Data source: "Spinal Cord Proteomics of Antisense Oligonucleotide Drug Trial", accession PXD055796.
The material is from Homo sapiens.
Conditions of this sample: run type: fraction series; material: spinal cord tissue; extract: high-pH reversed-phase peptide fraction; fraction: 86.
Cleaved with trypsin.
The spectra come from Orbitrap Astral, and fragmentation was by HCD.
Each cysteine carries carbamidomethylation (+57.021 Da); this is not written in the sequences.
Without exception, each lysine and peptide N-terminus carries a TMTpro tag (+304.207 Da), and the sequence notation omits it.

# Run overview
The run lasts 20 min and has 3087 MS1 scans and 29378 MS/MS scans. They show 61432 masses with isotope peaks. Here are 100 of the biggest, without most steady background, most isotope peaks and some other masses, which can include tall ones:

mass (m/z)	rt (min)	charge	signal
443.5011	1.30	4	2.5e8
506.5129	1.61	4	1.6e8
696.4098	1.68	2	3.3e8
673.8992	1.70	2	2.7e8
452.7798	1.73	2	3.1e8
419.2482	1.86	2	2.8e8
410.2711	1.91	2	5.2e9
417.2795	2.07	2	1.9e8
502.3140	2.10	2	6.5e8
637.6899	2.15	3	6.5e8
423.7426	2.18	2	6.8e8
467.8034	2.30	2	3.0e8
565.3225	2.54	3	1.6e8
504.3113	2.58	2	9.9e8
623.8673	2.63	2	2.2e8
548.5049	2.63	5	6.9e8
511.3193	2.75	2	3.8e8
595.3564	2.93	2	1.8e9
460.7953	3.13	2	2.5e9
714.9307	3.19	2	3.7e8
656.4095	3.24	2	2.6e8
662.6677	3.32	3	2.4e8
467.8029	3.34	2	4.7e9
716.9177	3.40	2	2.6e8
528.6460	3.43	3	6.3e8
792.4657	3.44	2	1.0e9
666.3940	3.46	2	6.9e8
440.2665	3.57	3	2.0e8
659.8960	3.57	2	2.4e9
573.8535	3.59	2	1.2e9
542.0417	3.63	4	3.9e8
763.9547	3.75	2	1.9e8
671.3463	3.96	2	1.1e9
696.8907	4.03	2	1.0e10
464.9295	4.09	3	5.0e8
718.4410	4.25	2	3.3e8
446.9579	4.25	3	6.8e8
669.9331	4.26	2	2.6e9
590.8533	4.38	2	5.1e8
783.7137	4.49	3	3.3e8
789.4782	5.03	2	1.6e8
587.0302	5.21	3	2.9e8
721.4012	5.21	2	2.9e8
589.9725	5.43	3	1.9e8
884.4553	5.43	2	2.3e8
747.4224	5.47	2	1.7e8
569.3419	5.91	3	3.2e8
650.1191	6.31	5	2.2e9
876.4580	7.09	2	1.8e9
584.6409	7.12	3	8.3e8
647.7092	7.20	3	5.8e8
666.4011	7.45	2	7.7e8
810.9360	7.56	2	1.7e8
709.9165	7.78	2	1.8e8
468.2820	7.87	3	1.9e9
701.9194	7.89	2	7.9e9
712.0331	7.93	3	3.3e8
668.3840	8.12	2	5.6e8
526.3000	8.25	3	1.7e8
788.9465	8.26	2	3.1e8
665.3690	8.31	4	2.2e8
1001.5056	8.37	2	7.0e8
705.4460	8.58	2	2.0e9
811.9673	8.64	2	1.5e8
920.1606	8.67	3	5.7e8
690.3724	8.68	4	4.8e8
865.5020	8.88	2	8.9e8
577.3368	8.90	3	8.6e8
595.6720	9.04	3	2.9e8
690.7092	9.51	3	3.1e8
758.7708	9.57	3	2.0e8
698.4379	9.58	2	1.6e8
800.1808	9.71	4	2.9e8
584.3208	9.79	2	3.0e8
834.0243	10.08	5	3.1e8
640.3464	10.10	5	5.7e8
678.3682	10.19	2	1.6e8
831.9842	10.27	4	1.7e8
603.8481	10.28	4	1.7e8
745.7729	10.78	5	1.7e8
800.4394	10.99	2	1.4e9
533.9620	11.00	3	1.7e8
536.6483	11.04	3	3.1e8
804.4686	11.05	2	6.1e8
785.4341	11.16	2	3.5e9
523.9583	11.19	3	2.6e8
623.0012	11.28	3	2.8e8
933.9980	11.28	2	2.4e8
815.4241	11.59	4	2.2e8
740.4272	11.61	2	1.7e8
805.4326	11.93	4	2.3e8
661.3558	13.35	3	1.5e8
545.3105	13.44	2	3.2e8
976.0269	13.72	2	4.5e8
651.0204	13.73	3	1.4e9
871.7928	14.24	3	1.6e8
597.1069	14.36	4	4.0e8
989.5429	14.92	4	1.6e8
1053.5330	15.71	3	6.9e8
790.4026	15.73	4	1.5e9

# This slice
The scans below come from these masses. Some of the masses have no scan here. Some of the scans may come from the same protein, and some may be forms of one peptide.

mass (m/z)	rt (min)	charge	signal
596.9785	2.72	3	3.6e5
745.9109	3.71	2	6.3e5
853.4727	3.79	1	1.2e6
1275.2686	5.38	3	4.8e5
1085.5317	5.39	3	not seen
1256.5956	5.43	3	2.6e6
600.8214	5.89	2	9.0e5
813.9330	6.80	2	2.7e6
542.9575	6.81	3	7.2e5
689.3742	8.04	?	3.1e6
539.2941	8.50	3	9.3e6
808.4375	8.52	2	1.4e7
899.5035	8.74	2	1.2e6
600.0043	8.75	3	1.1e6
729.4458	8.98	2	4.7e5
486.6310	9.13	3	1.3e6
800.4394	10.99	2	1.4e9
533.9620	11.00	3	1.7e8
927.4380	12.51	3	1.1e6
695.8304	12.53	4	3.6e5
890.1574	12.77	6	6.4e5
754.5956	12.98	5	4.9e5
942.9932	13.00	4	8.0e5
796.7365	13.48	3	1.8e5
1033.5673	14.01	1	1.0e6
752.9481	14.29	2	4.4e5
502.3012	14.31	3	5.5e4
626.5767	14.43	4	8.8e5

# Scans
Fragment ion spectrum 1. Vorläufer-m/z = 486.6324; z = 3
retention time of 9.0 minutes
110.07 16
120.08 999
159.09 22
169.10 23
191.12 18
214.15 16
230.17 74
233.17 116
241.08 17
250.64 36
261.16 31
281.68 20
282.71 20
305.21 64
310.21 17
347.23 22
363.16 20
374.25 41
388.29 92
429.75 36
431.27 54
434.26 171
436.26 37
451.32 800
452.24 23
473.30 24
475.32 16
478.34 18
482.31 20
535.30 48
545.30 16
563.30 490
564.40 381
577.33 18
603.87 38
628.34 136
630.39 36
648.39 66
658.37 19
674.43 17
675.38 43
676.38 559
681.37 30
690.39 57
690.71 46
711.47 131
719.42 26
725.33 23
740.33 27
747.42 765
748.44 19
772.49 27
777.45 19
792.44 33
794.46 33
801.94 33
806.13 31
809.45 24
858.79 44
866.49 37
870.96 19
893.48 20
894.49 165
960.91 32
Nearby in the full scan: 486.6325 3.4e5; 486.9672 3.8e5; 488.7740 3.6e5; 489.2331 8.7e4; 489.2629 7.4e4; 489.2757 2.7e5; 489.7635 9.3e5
Candidates:
1. EEIAFLK (95%)
Source protein: Vimentin (VIM, P08670) (or a close relative)
Peak annotations: 120.08 = immonium F, 451.32 = y1, 747.42 = b4, 676.38 = b3, 563.30 = b2, 564.40 = y2, 434.26 = b1, 894.49 = b5, 711.47 = y3, 648.39 = a3, 305.21 = cleaved tag, 535.30 = a2, 866.49 = a5, 261.16 = int. FL, 719.42 = a4, 282.71 = y2^2+, 658.37 = b3-18

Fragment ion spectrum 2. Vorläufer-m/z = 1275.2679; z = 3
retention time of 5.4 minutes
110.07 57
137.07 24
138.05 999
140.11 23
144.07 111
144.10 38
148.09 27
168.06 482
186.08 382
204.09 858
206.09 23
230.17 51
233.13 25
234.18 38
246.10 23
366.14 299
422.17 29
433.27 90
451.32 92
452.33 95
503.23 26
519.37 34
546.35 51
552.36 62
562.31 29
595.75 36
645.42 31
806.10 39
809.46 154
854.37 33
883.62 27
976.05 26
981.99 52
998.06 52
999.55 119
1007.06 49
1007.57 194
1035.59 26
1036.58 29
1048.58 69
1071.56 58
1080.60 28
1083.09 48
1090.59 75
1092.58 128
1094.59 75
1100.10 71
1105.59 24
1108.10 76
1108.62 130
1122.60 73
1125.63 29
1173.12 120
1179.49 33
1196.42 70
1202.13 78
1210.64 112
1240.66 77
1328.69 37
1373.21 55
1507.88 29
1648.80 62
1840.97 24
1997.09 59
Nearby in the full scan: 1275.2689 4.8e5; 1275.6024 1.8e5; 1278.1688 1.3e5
Candidates:
1. QIVENFSPNQTK with an N-glycan of about 1810 Da, composition not settled, taking the precursor as the M+1 isotope peak (90%)
Source protein: Neurofascin (NFASC, O94856)
Peak annotations: 138.05 = ox HexNAc fragment, 204.09 = ox HexNAc, 168.06 = ox HexNAc-2H2O, 186.08 = ox HexNAc-H2O, 366.14 = ox HexHexNAc, 1108.62 = Y1^2+, 144.07 = ox HexNAc fragment, 451.32 = y1, 433.27 = b1, 1122.60 = b7, 552.36 = y2, 546.35 = b2, 1007.06 = Y0^2+, 645.42 = b3, 1125.63 = y7, 1035.59 = b6, 1105.59 = b7-17

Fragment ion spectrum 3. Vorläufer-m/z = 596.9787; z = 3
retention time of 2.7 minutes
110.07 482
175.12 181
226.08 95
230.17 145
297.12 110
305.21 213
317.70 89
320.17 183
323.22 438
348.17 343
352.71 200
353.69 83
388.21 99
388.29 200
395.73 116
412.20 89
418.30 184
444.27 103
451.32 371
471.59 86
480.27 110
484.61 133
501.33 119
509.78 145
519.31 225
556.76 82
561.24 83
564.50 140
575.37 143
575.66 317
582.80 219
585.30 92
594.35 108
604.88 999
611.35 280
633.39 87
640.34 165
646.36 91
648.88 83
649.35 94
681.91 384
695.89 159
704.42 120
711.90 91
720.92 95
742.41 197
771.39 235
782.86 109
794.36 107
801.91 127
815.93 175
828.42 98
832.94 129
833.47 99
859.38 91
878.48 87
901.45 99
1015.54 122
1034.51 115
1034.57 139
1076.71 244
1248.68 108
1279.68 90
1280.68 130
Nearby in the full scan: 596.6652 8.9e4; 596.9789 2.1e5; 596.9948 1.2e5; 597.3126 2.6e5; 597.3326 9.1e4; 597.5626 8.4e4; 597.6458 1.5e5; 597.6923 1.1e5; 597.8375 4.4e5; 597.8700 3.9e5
Candidates:
1. LTNAENACCK (90%)
Source protein: Rap1 GTPase-activating protein 2 (RAP1GAP2, Q684P5)
Peak annotations: 451.32 = y1, 611.35 = y2, 771.39 = y3, 305.21 = cleaved tag, 418.30 = b1, 704.42 = b4, 501.33 = b2-18, 833.47 = b5, 633.39 = b3

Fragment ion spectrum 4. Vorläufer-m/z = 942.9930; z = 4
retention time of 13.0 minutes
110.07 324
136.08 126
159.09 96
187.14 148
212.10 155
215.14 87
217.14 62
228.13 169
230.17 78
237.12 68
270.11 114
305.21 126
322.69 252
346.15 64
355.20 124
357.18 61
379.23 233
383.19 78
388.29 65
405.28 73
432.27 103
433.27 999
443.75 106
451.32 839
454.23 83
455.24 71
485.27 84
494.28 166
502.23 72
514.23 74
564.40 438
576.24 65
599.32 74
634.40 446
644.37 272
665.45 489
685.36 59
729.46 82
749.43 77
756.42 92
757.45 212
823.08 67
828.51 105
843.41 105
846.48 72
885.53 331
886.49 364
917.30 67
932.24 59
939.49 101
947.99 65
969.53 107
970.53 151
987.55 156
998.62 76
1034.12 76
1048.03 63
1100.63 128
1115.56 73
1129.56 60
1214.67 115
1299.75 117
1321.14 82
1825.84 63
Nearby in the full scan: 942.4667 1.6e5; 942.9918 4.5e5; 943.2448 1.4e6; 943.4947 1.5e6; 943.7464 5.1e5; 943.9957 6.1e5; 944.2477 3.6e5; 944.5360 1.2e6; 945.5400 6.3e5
Candidates:
1. QPNLETINLEWDHPEHPN[Deamidated]GIMIGYTLK (90%)
Source protein: Neurofascin (NFASC, O94856)
Peak annotations: 433.27 = b1, 451.32 = y1, 665.45 = y3, 564.40 = y2, 886.49 = b5, 885.53 = y5, 110.07 = immonium H, 644.37 = b3, 757.45 = b4, 228.13 = int. NL, 987.55 = b6, 212.10 = int. PN, 187.14 = int. TI-28, 1100.63 = b7, 136.08 = immonium Y, 305.21 = cleaved tag, 1299.75 = y9, 1214.67 = b8, 270.11 = int. PN[Deamidated]G, 969.53 = b6-18, 828.51 = y4, 159.09 = immonium W, 756.42 = y11^2+, 215.14 = int. TI, 454.23 = int. PNLE, 729.46 = a4, 383.19 = int. PN[Deamidated]GI, 998.62 = y6, 514.23 = int. PN[Deamidated]GIM, 405.28 = a1, 576.24 = int. PEHPN[Deamidated], 947.99 = b13^2+, 357.18 = int. NLE, 1129.56 = b16^2+

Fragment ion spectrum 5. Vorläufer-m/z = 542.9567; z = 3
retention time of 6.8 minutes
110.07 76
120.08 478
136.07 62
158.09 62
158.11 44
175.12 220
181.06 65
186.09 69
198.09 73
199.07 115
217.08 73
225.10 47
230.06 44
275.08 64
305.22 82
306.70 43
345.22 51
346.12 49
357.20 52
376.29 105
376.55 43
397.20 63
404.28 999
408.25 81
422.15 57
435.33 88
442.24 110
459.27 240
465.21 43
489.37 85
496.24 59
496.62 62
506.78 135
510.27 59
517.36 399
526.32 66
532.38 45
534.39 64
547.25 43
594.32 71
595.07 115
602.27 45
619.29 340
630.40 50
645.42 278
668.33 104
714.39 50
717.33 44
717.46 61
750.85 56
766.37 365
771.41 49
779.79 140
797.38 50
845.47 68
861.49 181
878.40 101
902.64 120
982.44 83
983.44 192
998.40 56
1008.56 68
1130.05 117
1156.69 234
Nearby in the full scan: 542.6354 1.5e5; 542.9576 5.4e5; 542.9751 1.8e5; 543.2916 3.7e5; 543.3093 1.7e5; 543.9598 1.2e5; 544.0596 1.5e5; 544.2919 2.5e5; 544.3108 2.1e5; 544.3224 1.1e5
Candidates:
1. VLQSEFCNAVR (99%)
Source protein: Protein lin-7 homolog C (LIN7C, Q9NUP9)
Peak annotations: 404.28 = b1, 120.08 = immonium F, 517.36 = b2, 766.37 = y6, 619.29 = y5, 645.42 = b3, 459.27 = y4, 175.12 = y1, 861.49 = b5, 442.24 = y4-17, 376.29 = a1, 489.37 = a2, 982.44 = y8, 217.08 = int. SE, 186.09 = int. NA, 1008.56 = b6, 275.08 = int. CN, 158.09 = y1-17, 422.15 = int. FCN, 345.22 = y3, 346.12 = int. CNA, 602.27 = y5-17

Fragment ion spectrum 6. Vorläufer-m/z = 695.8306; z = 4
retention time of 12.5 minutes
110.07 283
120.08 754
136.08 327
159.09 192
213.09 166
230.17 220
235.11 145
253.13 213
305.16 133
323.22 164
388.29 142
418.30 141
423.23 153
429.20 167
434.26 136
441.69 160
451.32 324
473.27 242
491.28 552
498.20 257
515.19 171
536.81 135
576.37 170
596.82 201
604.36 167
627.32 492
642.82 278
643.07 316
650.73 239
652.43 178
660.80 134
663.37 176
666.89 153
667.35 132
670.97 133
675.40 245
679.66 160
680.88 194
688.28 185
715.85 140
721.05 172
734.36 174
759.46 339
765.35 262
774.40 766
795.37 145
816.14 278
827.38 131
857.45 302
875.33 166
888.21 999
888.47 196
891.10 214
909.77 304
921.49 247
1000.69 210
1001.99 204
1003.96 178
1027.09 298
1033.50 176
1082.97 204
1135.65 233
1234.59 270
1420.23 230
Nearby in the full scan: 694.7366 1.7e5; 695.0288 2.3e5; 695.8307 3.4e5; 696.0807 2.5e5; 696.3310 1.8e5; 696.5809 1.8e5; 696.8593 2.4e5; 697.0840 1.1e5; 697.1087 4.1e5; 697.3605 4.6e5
Candidates:
1. EGLNGGGGGGSHFDSPFEFGFTFR (90%)
Source protein: DnaJ homolog subfamily B member 6 (DNAJB6, O75190)
Peak annotations: 774.40 = y6, 120.08 = immonium F, 491.28 = b2, 627.32 = y5, 110.07 = immonium H, 642.82 = b12^2+, 1234.59 = y10, 765.35 = b14-17^2+, 473.27 = b2-18, 1003.96 = b18^2+, 576.37 = a3, 604.36 = b3, 423.23 = y3, 434.26 = b1, 305.16 = y2-17

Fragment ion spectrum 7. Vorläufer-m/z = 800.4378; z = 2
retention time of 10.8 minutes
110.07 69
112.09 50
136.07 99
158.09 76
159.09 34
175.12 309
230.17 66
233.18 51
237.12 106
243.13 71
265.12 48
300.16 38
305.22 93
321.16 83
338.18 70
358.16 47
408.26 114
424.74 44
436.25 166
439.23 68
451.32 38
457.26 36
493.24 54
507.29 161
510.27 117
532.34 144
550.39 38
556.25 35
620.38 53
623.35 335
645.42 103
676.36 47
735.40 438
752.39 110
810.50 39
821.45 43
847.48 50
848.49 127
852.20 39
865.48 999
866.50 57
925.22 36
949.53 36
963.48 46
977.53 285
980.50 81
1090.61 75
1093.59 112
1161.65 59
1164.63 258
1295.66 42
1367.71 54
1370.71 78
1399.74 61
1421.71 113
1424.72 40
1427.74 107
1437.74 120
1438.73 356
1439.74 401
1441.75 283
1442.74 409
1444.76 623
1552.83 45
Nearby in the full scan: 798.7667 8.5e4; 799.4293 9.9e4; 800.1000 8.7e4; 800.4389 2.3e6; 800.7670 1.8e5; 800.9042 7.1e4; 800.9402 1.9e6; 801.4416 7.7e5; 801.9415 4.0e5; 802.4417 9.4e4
Candidates:
1. MALDIEIATYR (99%)
Source protein: Vimentin (VIM, P08670) (or a close relative)
Peak annotations: 865.48 = y7, 735.40 = b4, 623.35 = y5, 175.12 = y1, 977.53 = b6, 1164.63 = y10, 436.25 = b1, 507.29 = b2, 848.49 = b5, 510.27 = y4, 408.26 = a1, 1093.59 = y9, 752.39 = y6, 237.12 = int. TY-28, 136.07 = immonium Y, 305.22 = cleaved tag, 321.16 = y2-17, 980.50 = y8, 158.09 = y1-17, 1090.61 = b7, 243.13 = int. IE, 338.18 = y2, 439.23 = y3, 1161.65 = b8, 493.24 = y4-17, 620.38 = b3, 112.09 = immonium R-17, 265.12 = int. TY, 358.16 = int. DIE, 963.48 = y8-17, 300.16 = int. ALD, 949.53 = a6

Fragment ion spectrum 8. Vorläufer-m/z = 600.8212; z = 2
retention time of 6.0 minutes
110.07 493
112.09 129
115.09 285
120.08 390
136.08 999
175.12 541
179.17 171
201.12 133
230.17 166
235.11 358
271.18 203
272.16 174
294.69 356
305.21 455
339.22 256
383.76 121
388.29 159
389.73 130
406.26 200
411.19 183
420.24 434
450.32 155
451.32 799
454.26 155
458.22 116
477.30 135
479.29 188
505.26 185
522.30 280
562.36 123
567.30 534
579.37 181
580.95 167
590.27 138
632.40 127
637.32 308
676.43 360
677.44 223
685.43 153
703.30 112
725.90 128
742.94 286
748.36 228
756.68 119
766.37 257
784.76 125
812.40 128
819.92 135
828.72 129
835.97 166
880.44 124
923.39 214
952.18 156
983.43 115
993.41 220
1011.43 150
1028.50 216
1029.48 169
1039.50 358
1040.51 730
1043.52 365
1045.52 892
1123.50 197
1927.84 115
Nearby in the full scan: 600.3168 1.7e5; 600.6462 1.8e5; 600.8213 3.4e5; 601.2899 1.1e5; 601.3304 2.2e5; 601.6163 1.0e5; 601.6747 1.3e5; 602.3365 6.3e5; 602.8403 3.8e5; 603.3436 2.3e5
Candidates:
1. NMESFLR (50%)
2. anything else (50%)
Source protein: Isoform 3 of Voltage-gated potassium channel subunit beta-2 (KCNAB2, Q13303-3), if the peptide is right
Peak annotations: 175.12 = y1, 305.21 = cleaved tag, 120.08 = immonium F, 522.30 = y4, 766.37 = b4, 748.36 = b4-18, 271.18 = y2-17, 112.09 = immonium R-17

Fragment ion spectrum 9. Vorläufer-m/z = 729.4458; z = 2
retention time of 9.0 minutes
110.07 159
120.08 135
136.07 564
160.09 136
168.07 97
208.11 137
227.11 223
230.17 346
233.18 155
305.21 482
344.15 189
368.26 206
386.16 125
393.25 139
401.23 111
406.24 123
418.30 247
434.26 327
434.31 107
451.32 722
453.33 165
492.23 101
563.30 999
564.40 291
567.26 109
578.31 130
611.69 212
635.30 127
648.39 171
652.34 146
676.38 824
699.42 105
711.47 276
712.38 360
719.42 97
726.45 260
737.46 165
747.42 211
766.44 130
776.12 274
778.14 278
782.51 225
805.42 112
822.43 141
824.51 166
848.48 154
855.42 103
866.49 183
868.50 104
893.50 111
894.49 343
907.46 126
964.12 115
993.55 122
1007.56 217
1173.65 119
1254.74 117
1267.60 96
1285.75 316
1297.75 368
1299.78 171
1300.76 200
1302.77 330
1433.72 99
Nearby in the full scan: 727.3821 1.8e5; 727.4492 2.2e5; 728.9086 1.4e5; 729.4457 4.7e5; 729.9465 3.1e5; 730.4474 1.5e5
Same neutral mass as scan 1, at another charge and at about the same time. Recurring here: that scan's b1, b2, b3, b4, b5, y1, y2 and y3.
Candidates:
1. EEIAFLK (99%)
Source protein: Vimentin (VIM, P08670) (or a close relative)
Peak annotations: 563.30 = b2, 676.38 = b3, 451.32 = y1, 305.21 = cleaved tag, 894.49 = b5, 434.26 = b1, 564.40 = y2, 711.47 = y3, 782.51 = y4, 1007.56 = b6, 747.42 = b4, 866.49 = a5, 648.39 = a3, 120.08 = immonium F, 719.42 = a4

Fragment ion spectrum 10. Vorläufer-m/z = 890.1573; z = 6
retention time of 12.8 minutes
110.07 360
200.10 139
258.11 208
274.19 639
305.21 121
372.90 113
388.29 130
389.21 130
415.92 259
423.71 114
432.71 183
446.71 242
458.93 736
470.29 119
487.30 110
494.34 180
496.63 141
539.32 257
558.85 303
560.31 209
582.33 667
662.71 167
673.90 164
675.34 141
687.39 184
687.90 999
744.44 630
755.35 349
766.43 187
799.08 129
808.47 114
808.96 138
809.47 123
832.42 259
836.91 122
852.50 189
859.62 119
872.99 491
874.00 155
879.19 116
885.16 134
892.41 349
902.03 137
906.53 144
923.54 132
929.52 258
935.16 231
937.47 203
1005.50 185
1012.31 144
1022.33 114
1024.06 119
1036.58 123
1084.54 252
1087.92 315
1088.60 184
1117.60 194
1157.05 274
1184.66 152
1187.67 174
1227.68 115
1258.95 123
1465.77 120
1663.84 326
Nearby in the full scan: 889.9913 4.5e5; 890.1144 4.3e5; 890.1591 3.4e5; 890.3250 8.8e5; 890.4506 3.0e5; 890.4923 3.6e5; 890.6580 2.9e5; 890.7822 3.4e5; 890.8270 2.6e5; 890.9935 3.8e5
Candidates:
1. KLHEEEIQELQAQIQ[Deamidated]EQHVQIDVDVSKPDLTAALRDVR as its M+1 isotope (15%)
2. KLHEEEIQELQAQIQEQHVQ[Deamidated]IDVDVSKPDLTAALRDVR as its M+1 isotope (15%)
3. KLHEEEIQELQAQ[Deamidated]IQEQHVQIDVDVSKPDLTAALRDVR as its M+1 isotope (15%)
4. KLHEEEIQELQAQIQEQ[Deamidated]HVQIDVDVSKPDLTAALRDVR as its M+1 isotope (15%)
5. anything else (40%)
Source protein: Vimentin (VIM, P08670), if the peptide is right
Peak annotations under the best match: 687.90 = b6^2+, 458.93 = b6^3+, 582.33 = b9^3+, 274.19 = y2, 744.44 = b7^2+, 872.99 = b9^2+, 110.07 = immonium H, 558.85 = b4^2+, 415.92 = b5^3+, 929.52 = b10^2+, 539.32 = b8^3+, 258.11 = int. QE, 494.34 = b3^2+, 662.71 = b11^3+, 496.63 = b7^3+, 200.10 = int. QA, 389.21 = y3, 305.21 = cleaved tag, 808.47 = b8^2+, 372.90 = b4^3+

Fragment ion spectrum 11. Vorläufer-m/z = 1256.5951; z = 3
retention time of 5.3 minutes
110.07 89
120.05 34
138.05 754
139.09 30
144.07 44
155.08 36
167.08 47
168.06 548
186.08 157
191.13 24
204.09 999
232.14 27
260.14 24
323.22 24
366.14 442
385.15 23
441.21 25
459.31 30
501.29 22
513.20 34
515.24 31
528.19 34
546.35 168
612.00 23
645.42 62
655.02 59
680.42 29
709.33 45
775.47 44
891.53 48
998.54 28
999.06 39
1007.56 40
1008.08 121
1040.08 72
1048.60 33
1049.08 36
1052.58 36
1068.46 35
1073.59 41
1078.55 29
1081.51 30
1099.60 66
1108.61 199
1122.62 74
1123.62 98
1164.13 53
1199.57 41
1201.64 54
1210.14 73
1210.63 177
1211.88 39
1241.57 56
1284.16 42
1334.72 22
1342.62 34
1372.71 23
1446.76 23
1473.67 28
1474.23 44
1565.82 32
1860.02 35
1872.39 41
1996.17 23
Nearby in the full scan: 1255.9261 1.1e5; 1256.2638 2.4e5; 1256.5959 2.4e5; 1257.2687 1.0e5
Candidates: none found

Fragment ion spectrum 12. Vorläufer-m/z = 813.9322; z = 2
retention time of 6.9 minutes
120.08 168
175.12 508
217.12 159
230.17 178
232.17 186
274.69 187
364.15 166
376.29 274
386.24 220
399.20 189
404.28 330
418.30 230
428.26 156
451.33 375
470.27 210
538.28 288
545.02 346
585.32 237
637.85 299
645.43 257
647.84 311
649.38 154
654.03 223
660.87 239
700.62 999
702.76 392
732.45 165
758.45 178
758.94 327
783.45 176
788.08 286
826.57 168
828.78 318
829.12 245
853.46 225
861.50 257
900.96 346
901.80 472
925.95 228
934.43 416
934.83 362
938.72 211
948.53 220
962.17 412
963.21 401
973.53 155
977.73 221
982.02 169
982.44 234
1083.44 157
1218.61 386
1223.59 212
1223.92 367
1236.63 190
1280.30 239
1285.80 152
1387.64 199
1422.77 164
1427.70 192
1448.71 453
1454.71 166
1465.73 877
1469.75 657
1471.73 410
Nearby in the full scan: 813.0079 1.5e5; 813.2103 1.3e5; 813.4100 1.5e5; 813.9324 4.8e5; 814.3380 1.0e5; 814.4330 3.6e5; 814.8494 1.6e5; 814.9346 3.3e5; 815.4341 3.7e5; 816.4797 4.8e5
The same neutral mass as scan 5, in a different charge state and at about the same time. Shared peaks include that scan's b1, b3, b5, y1 and y8.
Candidates:
1. VLQSEFCNAVR (90%)
Source protein: Protein lin-7 homolog C (LIN7C, Q9NUP9)
Peak annotations: 175.12 = y1, 404.28 = b1, 376.29 = a1, 645.43 = b3, 861.50 = b5, 982.44 = y8, 1223.59 = y10, 120.08 = immonium F, 732.45 = b4

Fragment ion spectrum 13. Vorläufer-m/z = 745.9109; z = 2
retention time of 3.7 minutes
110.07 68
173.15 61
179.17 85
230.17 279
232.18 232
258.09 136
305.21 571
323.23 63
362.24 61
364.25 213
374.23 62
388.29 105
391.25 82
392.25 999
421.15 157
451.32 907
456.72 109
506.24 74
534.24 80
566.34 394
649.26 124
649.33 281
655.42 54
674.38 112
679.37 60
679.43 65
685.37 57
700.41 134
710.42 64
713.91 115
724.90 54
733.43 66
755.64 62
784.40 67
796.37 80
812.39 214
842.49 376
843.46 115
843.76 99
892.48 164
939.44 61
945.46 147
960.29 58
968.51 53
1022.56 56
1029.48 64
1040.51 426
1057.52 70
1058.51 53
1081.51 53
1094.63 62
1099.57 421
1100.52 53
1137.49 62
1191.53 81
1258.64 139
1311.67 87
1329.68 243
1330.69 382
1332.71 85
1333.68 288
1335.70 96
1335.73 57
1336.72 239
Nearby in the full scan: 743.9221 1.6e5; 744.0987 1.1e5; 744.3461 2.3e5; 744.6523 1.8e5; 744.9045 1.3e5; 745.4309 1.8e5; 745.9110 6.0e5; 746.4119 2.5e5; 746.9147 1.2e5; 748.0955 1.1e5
Candidates:
1. SPCYIDK (98%)
Source protein: Aldehyde dehydrogenase family 3 member A2 (ALDH3A2, P51648)
Peak annotations: 392.25 = b1, 451.32 = y1, 305.21 = cleaved tag, 1040.51 = b6, 1099.57 = y6, 566.34 = y2, 842.49 = y4, 649.33 = b3, 812.39 = b4, 364.25 = a1, 421.15 = int. PCY, 258.09 = int. PC, 649.26 = int. PCYID, 534.24 = int. PCYI, 784.40 = a4, 679.43 = y3

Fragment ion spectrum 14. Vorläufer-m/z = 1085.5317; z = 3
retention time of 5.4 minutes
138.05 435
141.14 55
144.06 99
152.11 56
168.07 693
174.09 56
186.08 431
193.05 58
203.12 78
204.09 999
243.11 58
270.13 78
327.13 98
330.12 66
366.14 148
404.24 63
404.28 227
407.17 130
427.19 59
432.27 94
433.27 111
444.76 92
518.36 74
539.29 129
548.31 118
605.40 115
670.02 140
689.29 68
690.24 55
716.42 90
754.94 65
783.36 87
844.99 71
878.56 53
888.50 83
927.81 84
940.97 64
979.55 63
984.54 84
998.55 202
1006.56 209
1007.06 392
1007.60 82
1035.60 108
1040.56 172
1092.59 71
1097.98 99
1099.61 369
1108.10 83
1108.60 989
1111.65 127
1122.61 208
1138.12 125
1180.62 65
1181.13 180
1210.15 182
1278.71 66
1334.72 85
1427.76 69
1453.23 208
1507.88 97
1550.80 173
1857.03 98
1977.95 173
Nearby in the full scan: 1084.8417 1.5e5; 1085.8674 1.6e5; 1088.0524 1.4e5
Candidates:
1. QIVENFSPNQTK, glycosylated (about 1241 Da of glycan, composition uncertain) (90%)
Source protein: Neurofascin (NFASC, O94856)
Peak annotations: 204.09 = ox HexNAc, 1108.60 = y7-17, 168.07 = ox HexNAc-2H2O, 138.05 = ox HexNAc fragment, 186.08 = ox HexNAc-H2O, 1007.06 = Y0^2+, 1122.61 = b7, 1453.23 = Y5^2+, 1210.15 = Y2^2+, 366.14 = ox HexHexNAc, 433.27 = b1, 144.06 = ox HexNAc fragment, 888.50 = b5, 518.36 = a2, 427.19 = int. SPNQ, 243.11 = int. NQ

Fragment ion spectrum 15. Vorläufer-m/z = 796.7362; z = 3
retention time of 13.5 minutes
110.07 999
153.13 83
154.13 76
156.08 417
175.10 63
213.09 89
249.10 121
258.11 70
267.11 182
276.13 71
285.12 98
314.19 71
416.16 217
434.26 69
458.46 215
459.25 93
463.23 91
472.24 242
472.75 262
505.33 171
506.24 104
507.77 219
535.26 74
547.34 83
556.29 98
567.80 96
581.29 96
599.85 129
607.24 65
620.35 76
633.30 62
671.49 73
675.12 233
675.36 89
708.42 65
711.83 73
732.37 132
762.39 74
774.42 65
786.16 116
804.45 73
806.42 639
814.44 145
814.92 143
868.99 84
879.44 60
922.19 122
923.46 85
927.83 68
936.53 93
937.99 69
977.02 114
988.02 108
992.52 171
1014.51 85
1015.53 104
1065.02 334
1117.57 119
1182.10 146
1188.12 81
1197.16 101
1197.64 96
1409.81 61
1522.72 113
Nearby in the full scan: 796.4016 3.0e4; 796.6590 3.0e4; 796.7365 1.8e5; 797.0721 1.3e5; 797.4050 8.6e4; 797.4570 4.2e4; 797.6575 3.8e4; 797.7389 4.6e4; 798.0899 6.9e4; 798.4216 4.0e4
Candidates:
1. SLDADHAPLQQFFVVMEH (99%)
Source protein: RUN and FYVE domain-containing protein 1 (RUFY1, Q96T51)
Peak annotations: 110.07 = immonium H, 806.42 = b5, 156.08 = y1, 472.24 = b6^2+, 507.77 = b7^2+, 416.16 = y3, 267.11 = y2-18, 505.33 = b2, 732.37 = b11-17^2+, 1015.53 = b7 M+1, 285.12 = y2, 556.29 = b8^2+, 463.23 = b6-18^2+, 1014.51 = b7, 620.35 = b3, 276.13 = int. QF, 258.11 = y4^2+, 879.44 = b13-17^2+

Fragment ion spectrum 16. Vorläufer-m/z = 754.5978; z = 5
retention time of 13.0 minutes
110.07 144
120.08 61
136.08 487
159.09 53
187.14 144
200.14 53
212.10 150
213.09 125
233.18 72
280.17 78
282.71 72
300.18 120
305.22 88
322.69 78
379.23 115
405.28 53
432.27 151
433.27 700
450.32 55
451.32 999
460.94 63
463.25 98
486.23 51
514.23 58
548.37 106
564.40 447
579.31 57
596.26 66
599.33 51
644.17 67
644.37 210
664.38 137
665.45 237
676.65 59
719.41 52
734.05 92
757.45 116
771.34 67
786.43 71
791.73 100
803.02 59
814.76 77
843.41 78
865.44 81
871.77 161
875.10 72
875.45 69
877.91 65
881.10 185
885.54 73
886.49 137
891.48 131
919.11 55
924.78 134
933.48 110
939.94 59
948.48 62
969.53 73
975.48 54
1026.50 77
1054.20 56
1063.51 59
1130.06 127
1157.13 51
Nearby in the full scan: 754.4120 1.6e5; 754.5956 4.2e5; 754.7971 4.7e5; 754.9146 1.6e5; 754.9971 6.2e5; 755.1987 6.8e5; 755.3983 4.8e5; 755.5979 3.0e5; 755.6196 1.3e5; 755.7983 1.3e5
Candidates:
1. QPNLETINLEWDHPEHPN[Deamidated]GIMIGYTLK (40%)
2. QPNLETIN[Deamidated]LEWDHPEHPNGIMIGYTLK (30%)
3. QPNLETINLEWDHPEHPNGIMIGYTLK as its M+1 isotope (20%)
The 1 Da shift has two readings: isotope or deamidation.
Source protein: Neurofascin (NFASC, O94856)
Peak annotations under the best match: 451.32 = y1, 433.27 = b1, 136.08 = immonium Y, 564.40 = y2, 665.45 = y3, 644.37 = b3, 212.10 = int. PN, 110.07 = immonium H, 886.49 = b5, 213.09 = int. PN[Deamidated], 757.45 = b4, 969.53 = b6-18, 885.54 = y5, 282.71 = y2^2+, 514.23 = int. PN[Deamidated]GIM, 159.09 = immonium W, 405.28 = a1

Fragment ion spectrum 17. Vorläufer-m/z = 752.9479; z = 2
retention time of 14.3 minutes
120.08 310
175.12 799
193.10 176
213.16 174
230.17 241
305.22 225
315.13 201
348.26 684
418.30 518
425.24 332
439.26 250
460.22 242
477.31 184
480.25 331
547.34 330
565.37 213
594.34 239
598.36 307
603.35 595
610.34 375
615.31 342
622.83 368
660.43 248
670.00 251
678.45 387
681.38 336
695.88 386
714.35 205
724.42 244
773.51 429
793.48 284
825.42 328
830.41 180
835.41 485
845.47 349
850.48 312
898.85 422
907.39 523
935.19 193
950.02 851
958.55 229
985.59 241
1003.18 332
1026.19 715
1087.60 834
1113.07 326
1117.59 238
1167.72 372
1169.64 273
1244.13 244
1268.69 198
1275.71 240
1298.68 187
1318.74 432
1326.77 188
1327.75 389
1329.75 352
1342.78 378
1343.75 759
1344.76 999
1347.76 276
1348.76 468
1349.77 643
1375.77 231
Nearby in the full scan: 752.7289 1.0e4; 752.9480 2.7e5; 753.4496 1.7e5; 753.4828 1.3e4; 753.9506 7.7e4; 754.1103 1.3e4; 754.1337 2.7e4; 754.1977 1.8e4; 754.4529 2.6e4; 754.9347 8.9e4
Candidates:
1. LEILETIVDR (99%)
Source protein: 5'-AMP-activated protein kinase subunit gamma-2 (PRKAG2, Q9UGJ0)
Peak annotations: 1087.60 = y9, 175.12 = y1, 603.35 = y5, 418.30 = b1, 773.51 = b4, 845.47 = y7, 547.34 = b2, 660.43 = b3, 985.59 = b6-18, 958.55 = y8, 305.22 = cleaved tag

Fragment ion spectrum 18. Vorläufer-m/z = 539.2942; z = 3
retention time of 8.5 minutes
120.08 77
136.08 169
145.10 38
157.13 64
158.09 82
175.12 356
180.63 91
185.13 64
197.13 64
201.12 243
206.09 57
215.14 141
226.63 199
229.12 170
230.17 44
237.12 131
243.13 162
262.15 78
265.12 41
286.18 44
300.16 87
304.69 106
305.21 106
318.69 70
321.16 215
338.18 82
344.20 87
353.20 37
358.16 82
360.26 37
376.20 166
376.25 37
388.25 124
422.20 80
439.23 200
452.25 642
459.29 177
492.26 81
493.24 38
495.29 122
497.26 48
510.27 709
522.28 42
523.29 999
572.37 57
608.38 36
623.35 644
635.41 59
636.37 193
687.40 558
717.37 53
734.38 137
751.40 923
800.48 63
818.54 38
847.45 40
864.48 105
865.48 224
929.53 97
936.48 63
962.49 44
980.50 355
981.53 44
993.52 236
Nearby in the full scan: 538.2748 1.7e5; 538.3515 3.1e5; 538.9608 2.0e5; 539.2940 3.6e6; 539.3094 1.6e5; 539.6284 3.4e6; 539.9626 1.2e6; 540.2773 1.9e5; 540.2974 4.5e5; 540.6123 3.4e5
Relative to scan 7, the neutral mass is about 16.00 Da heavier. The peaks in common include that scan's y1, y2, y3, y4, y5, y7 and y8. Shifted by that mass: scan 7's b1 to 452.25, b2 to 523.29, b3 to 636.37, b4 to 751.40, b5 to 864.48.
Candidates:
1. M[Oxidation]ALDIEIATYR (99%)
Source protein: Vimentin (VIM, P08670) (or a close relative)
Peak annotations: 523.29 = b2, 751.40 = b4, 510.27 = y4, 623.35 = y5, 452.25 = b1, 687.40 = b4-64, 175.12 = y1, 980.50 = y8, 201.12 = int. LD-28, 993.52 = b6, 865.48 = y7, 321.16 = y2-17, 439.23 = y3, 636.37 = b3, 459.29 = b2-64, 229.12 = int. LD, 136.08 = immonium Y, 243.13 = int. IE, 215.14 = int. IE-28, 734.38 = y6-18, 237.12 = int. TY-28, 495.29 = a2, 305.21 = cleaved tag, 864.48 = b5, 929.53 = b6-64, 300.16 = int. ALD, 338.18 = y2, 358.16 = int. DIE, 158.09 = y1-17, 492.26 = y4-18, 422.20 = y3-17, 157.13 = int. AL-28, 185.13 = int. AL, 800.48 = b5-64, 572.37 = b3-64, 286.18 = int. IAT, 962.49 = y8-18, 265.12 = int. TY, 493.24 = y4-17, 608.38 = a3

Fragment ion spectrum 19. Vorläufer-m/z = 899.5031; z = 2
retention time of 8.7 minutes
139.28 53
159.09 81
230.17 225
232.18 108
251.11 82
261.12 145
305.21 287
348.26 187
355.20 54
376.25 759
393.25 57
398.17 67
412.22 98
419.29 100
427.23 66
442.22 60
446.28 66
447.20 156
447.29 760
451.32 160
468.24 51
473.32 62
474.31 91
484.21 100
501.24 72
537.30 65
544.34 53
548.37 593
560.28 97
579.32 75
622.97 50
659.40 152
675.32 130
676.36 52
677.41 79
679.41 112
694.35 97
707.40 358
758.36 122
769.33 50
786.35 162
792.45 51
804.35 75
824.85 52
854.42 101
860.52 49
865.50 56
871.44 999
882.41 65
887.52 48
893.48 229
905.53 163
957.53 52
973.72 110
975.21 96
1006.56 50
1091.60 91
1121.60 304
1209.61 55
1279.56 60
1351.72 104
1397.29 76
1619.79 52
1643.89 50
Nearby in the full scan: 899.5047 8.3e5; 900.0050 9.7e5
Candidates:
1. AAPYWLDEPK (99%)
Source protein: Neurofascin (NFASC, O94856)
Peak annotations: 447.29 = b2, 376.25 = b1, 548.37 = y2, 707.40 = b4, 1121.60 = b7, 305.21 = cleaved tag, 893.48 = b5, 348.26 = a1, 905.53 = y5, 451.32 = y1, 447.20 = int. PYW, 659.40 = y3-18, 261.12 = int. PY, 679.41 = a4, 1351.72 = y8, 419.29 = a2, 560.28 = int. PYWL, 1091.60 = y6, 159.09 = immonium W, 677.41 = y3, 804.35 = int. PYWLDE, 537.30 = y6-18^2+, 544.34 = b3, 676.36 = y8^2+, 792.45 = y4, 1006.56 = b6, 887.52 = y5-18

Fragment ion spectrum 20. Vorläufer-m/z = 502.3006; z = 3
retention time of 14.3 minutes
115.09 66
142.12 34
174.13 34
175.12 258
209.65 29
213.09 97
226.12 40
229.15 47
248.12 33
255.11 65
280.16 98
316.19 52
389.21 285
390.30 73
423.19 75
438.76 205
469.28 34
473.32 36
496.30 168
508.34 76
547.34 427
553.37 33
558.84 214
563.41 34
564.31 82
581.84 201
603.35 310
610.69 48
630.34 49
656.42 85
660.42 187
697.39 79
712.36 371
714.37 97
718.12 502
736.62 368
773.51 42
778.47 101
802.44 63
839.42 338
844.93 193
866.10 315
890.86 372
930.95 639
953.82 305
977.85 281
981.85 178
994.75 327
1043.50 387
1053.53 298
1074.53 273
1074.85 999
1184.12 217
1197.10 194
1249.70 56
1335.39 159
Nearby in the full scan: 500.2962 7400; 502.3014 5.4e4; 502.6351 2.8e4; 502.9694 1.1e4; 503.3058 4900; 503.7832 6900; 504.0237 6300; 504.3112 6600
The same neutral mass as scan 17, in a different charge state and at about the same time. Recurring here: scan 17's b2, b3, b4, y1 and y5.
Candidates:
1. LEILETIVDR (98%)
Source protein: 5'-AMP-activated protein kinase subunit gamma-2 (PRKAG2, Q9UGJ0)
Peak annotations: 547.34 = b2, 603.35 = y5, 389.21 = y3, 175.12 = y1, 660.42 = b3, 496.30 = precursor-18^3+, 714.37 = y6-18, 390.30 = a1, 773.51 = b4

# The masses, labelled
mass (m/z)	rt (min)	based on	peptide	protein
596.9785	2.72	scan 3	LTNAENACCK	RAP1GAP2
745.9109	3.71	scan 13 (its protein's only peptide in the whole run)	SPCYIDK	ALDH3A2 (rests on one peptide)
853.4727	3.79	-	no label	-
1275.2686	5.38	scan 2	QIVENFSPNQTK with an N-glycan of about 1810 Da, composition not settled, taking the precursor as the M+1 isotope peak	NFASC
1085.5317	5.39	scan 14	QIVENFSPNQTK, glycosylated (about 1241 Da of glycan, composition uncertain)	NFASC
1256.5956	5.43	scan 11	no label	-
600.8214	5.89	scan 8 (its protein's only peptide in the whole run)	NMESFLR (uncertain)	KCNAB2, if the peptide is right (rests on one peptide)
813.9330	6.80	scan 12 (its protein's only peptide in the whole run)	VLQSEFCNAVR	LIN7C (rests on one peptide)
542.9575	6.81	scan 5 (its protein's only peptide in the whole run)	VLQSEFCNAVR	LIN7C (rests on one peptide)
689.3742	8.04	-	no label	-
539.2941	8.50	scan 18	M[Oxidation]ALDIEIATYR	VIM (or a close relative)
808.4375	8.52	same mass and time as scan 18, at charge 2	M[Oxidation]ALDIEIATYR	VIM (or a close relative)
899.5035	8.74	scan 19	AAPYWLDEPK	NFASC
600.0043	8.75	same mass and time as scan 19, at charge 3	AAPYWLDEPK	NFASC
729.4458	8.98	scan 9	EEIAFLK	VIM (or a close relative)
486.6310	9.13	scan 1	EEIAFLK	VIM (or a close relative)
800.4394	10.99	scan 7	MALDIEIATYR	VIM (or a close relative)
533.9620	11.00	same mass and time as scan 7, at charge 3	MALDIEIATYR	VIM (or a close relative)
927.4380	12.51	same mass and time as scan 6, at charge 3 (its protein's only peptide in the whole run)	EGLNGGGGGGSHFDSPFEFGFTFR	DNAJB6 (rests on one peptide)
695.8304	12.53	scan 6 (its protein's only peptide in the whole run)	EGLNGGGGGGSHFDSPFEFGFTFR	DNAJB6 (rests on one peptide)
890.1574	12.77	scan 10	KLHEEEIQELQAQIQ[Deamidated]EQHVQIDVDVSKPDLTAALRDVR as its M+1 isotope (only a guess)	VIM, if the peptide is right
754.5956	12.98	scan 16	QPNLETINLEWDHPEHPN[Deamidated]GIMIGYTLK (uncertain)	NFASC
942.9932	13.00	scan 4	QPNLETINLEWDHPEHPN[Deamidated]GIMIGYTLK	NFASC
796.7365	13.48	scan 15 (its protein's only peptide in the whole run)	SLDADHAPLQQFFVVMEH	RUFY1 (rests on one peptide)
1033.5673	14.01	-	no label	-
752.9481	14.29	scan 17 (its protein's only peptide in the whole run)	LEILETIVDR	PRKAG2 (rests on one peptide)
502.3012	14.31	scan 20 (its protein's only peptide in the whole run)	LEILETIVDR	PRKAG2 (rests on one peptide)
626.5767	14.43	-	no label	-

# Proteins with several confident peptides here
- Scans 1, 7, 9 and 18: 2 peptides of Vimentin (VIM, P08670). These scans cover residues 229-235 and 391-401 of its 466 residues. Each could also come from a close relative. Scan 10 may belong here too.
- Scans 2, 4, 14, 16 and 19: 3 peptides of Neurofascin (NFASC, O94856). These scans cover residues 335-344, 942-968 and 980-991 of its 1347 residues.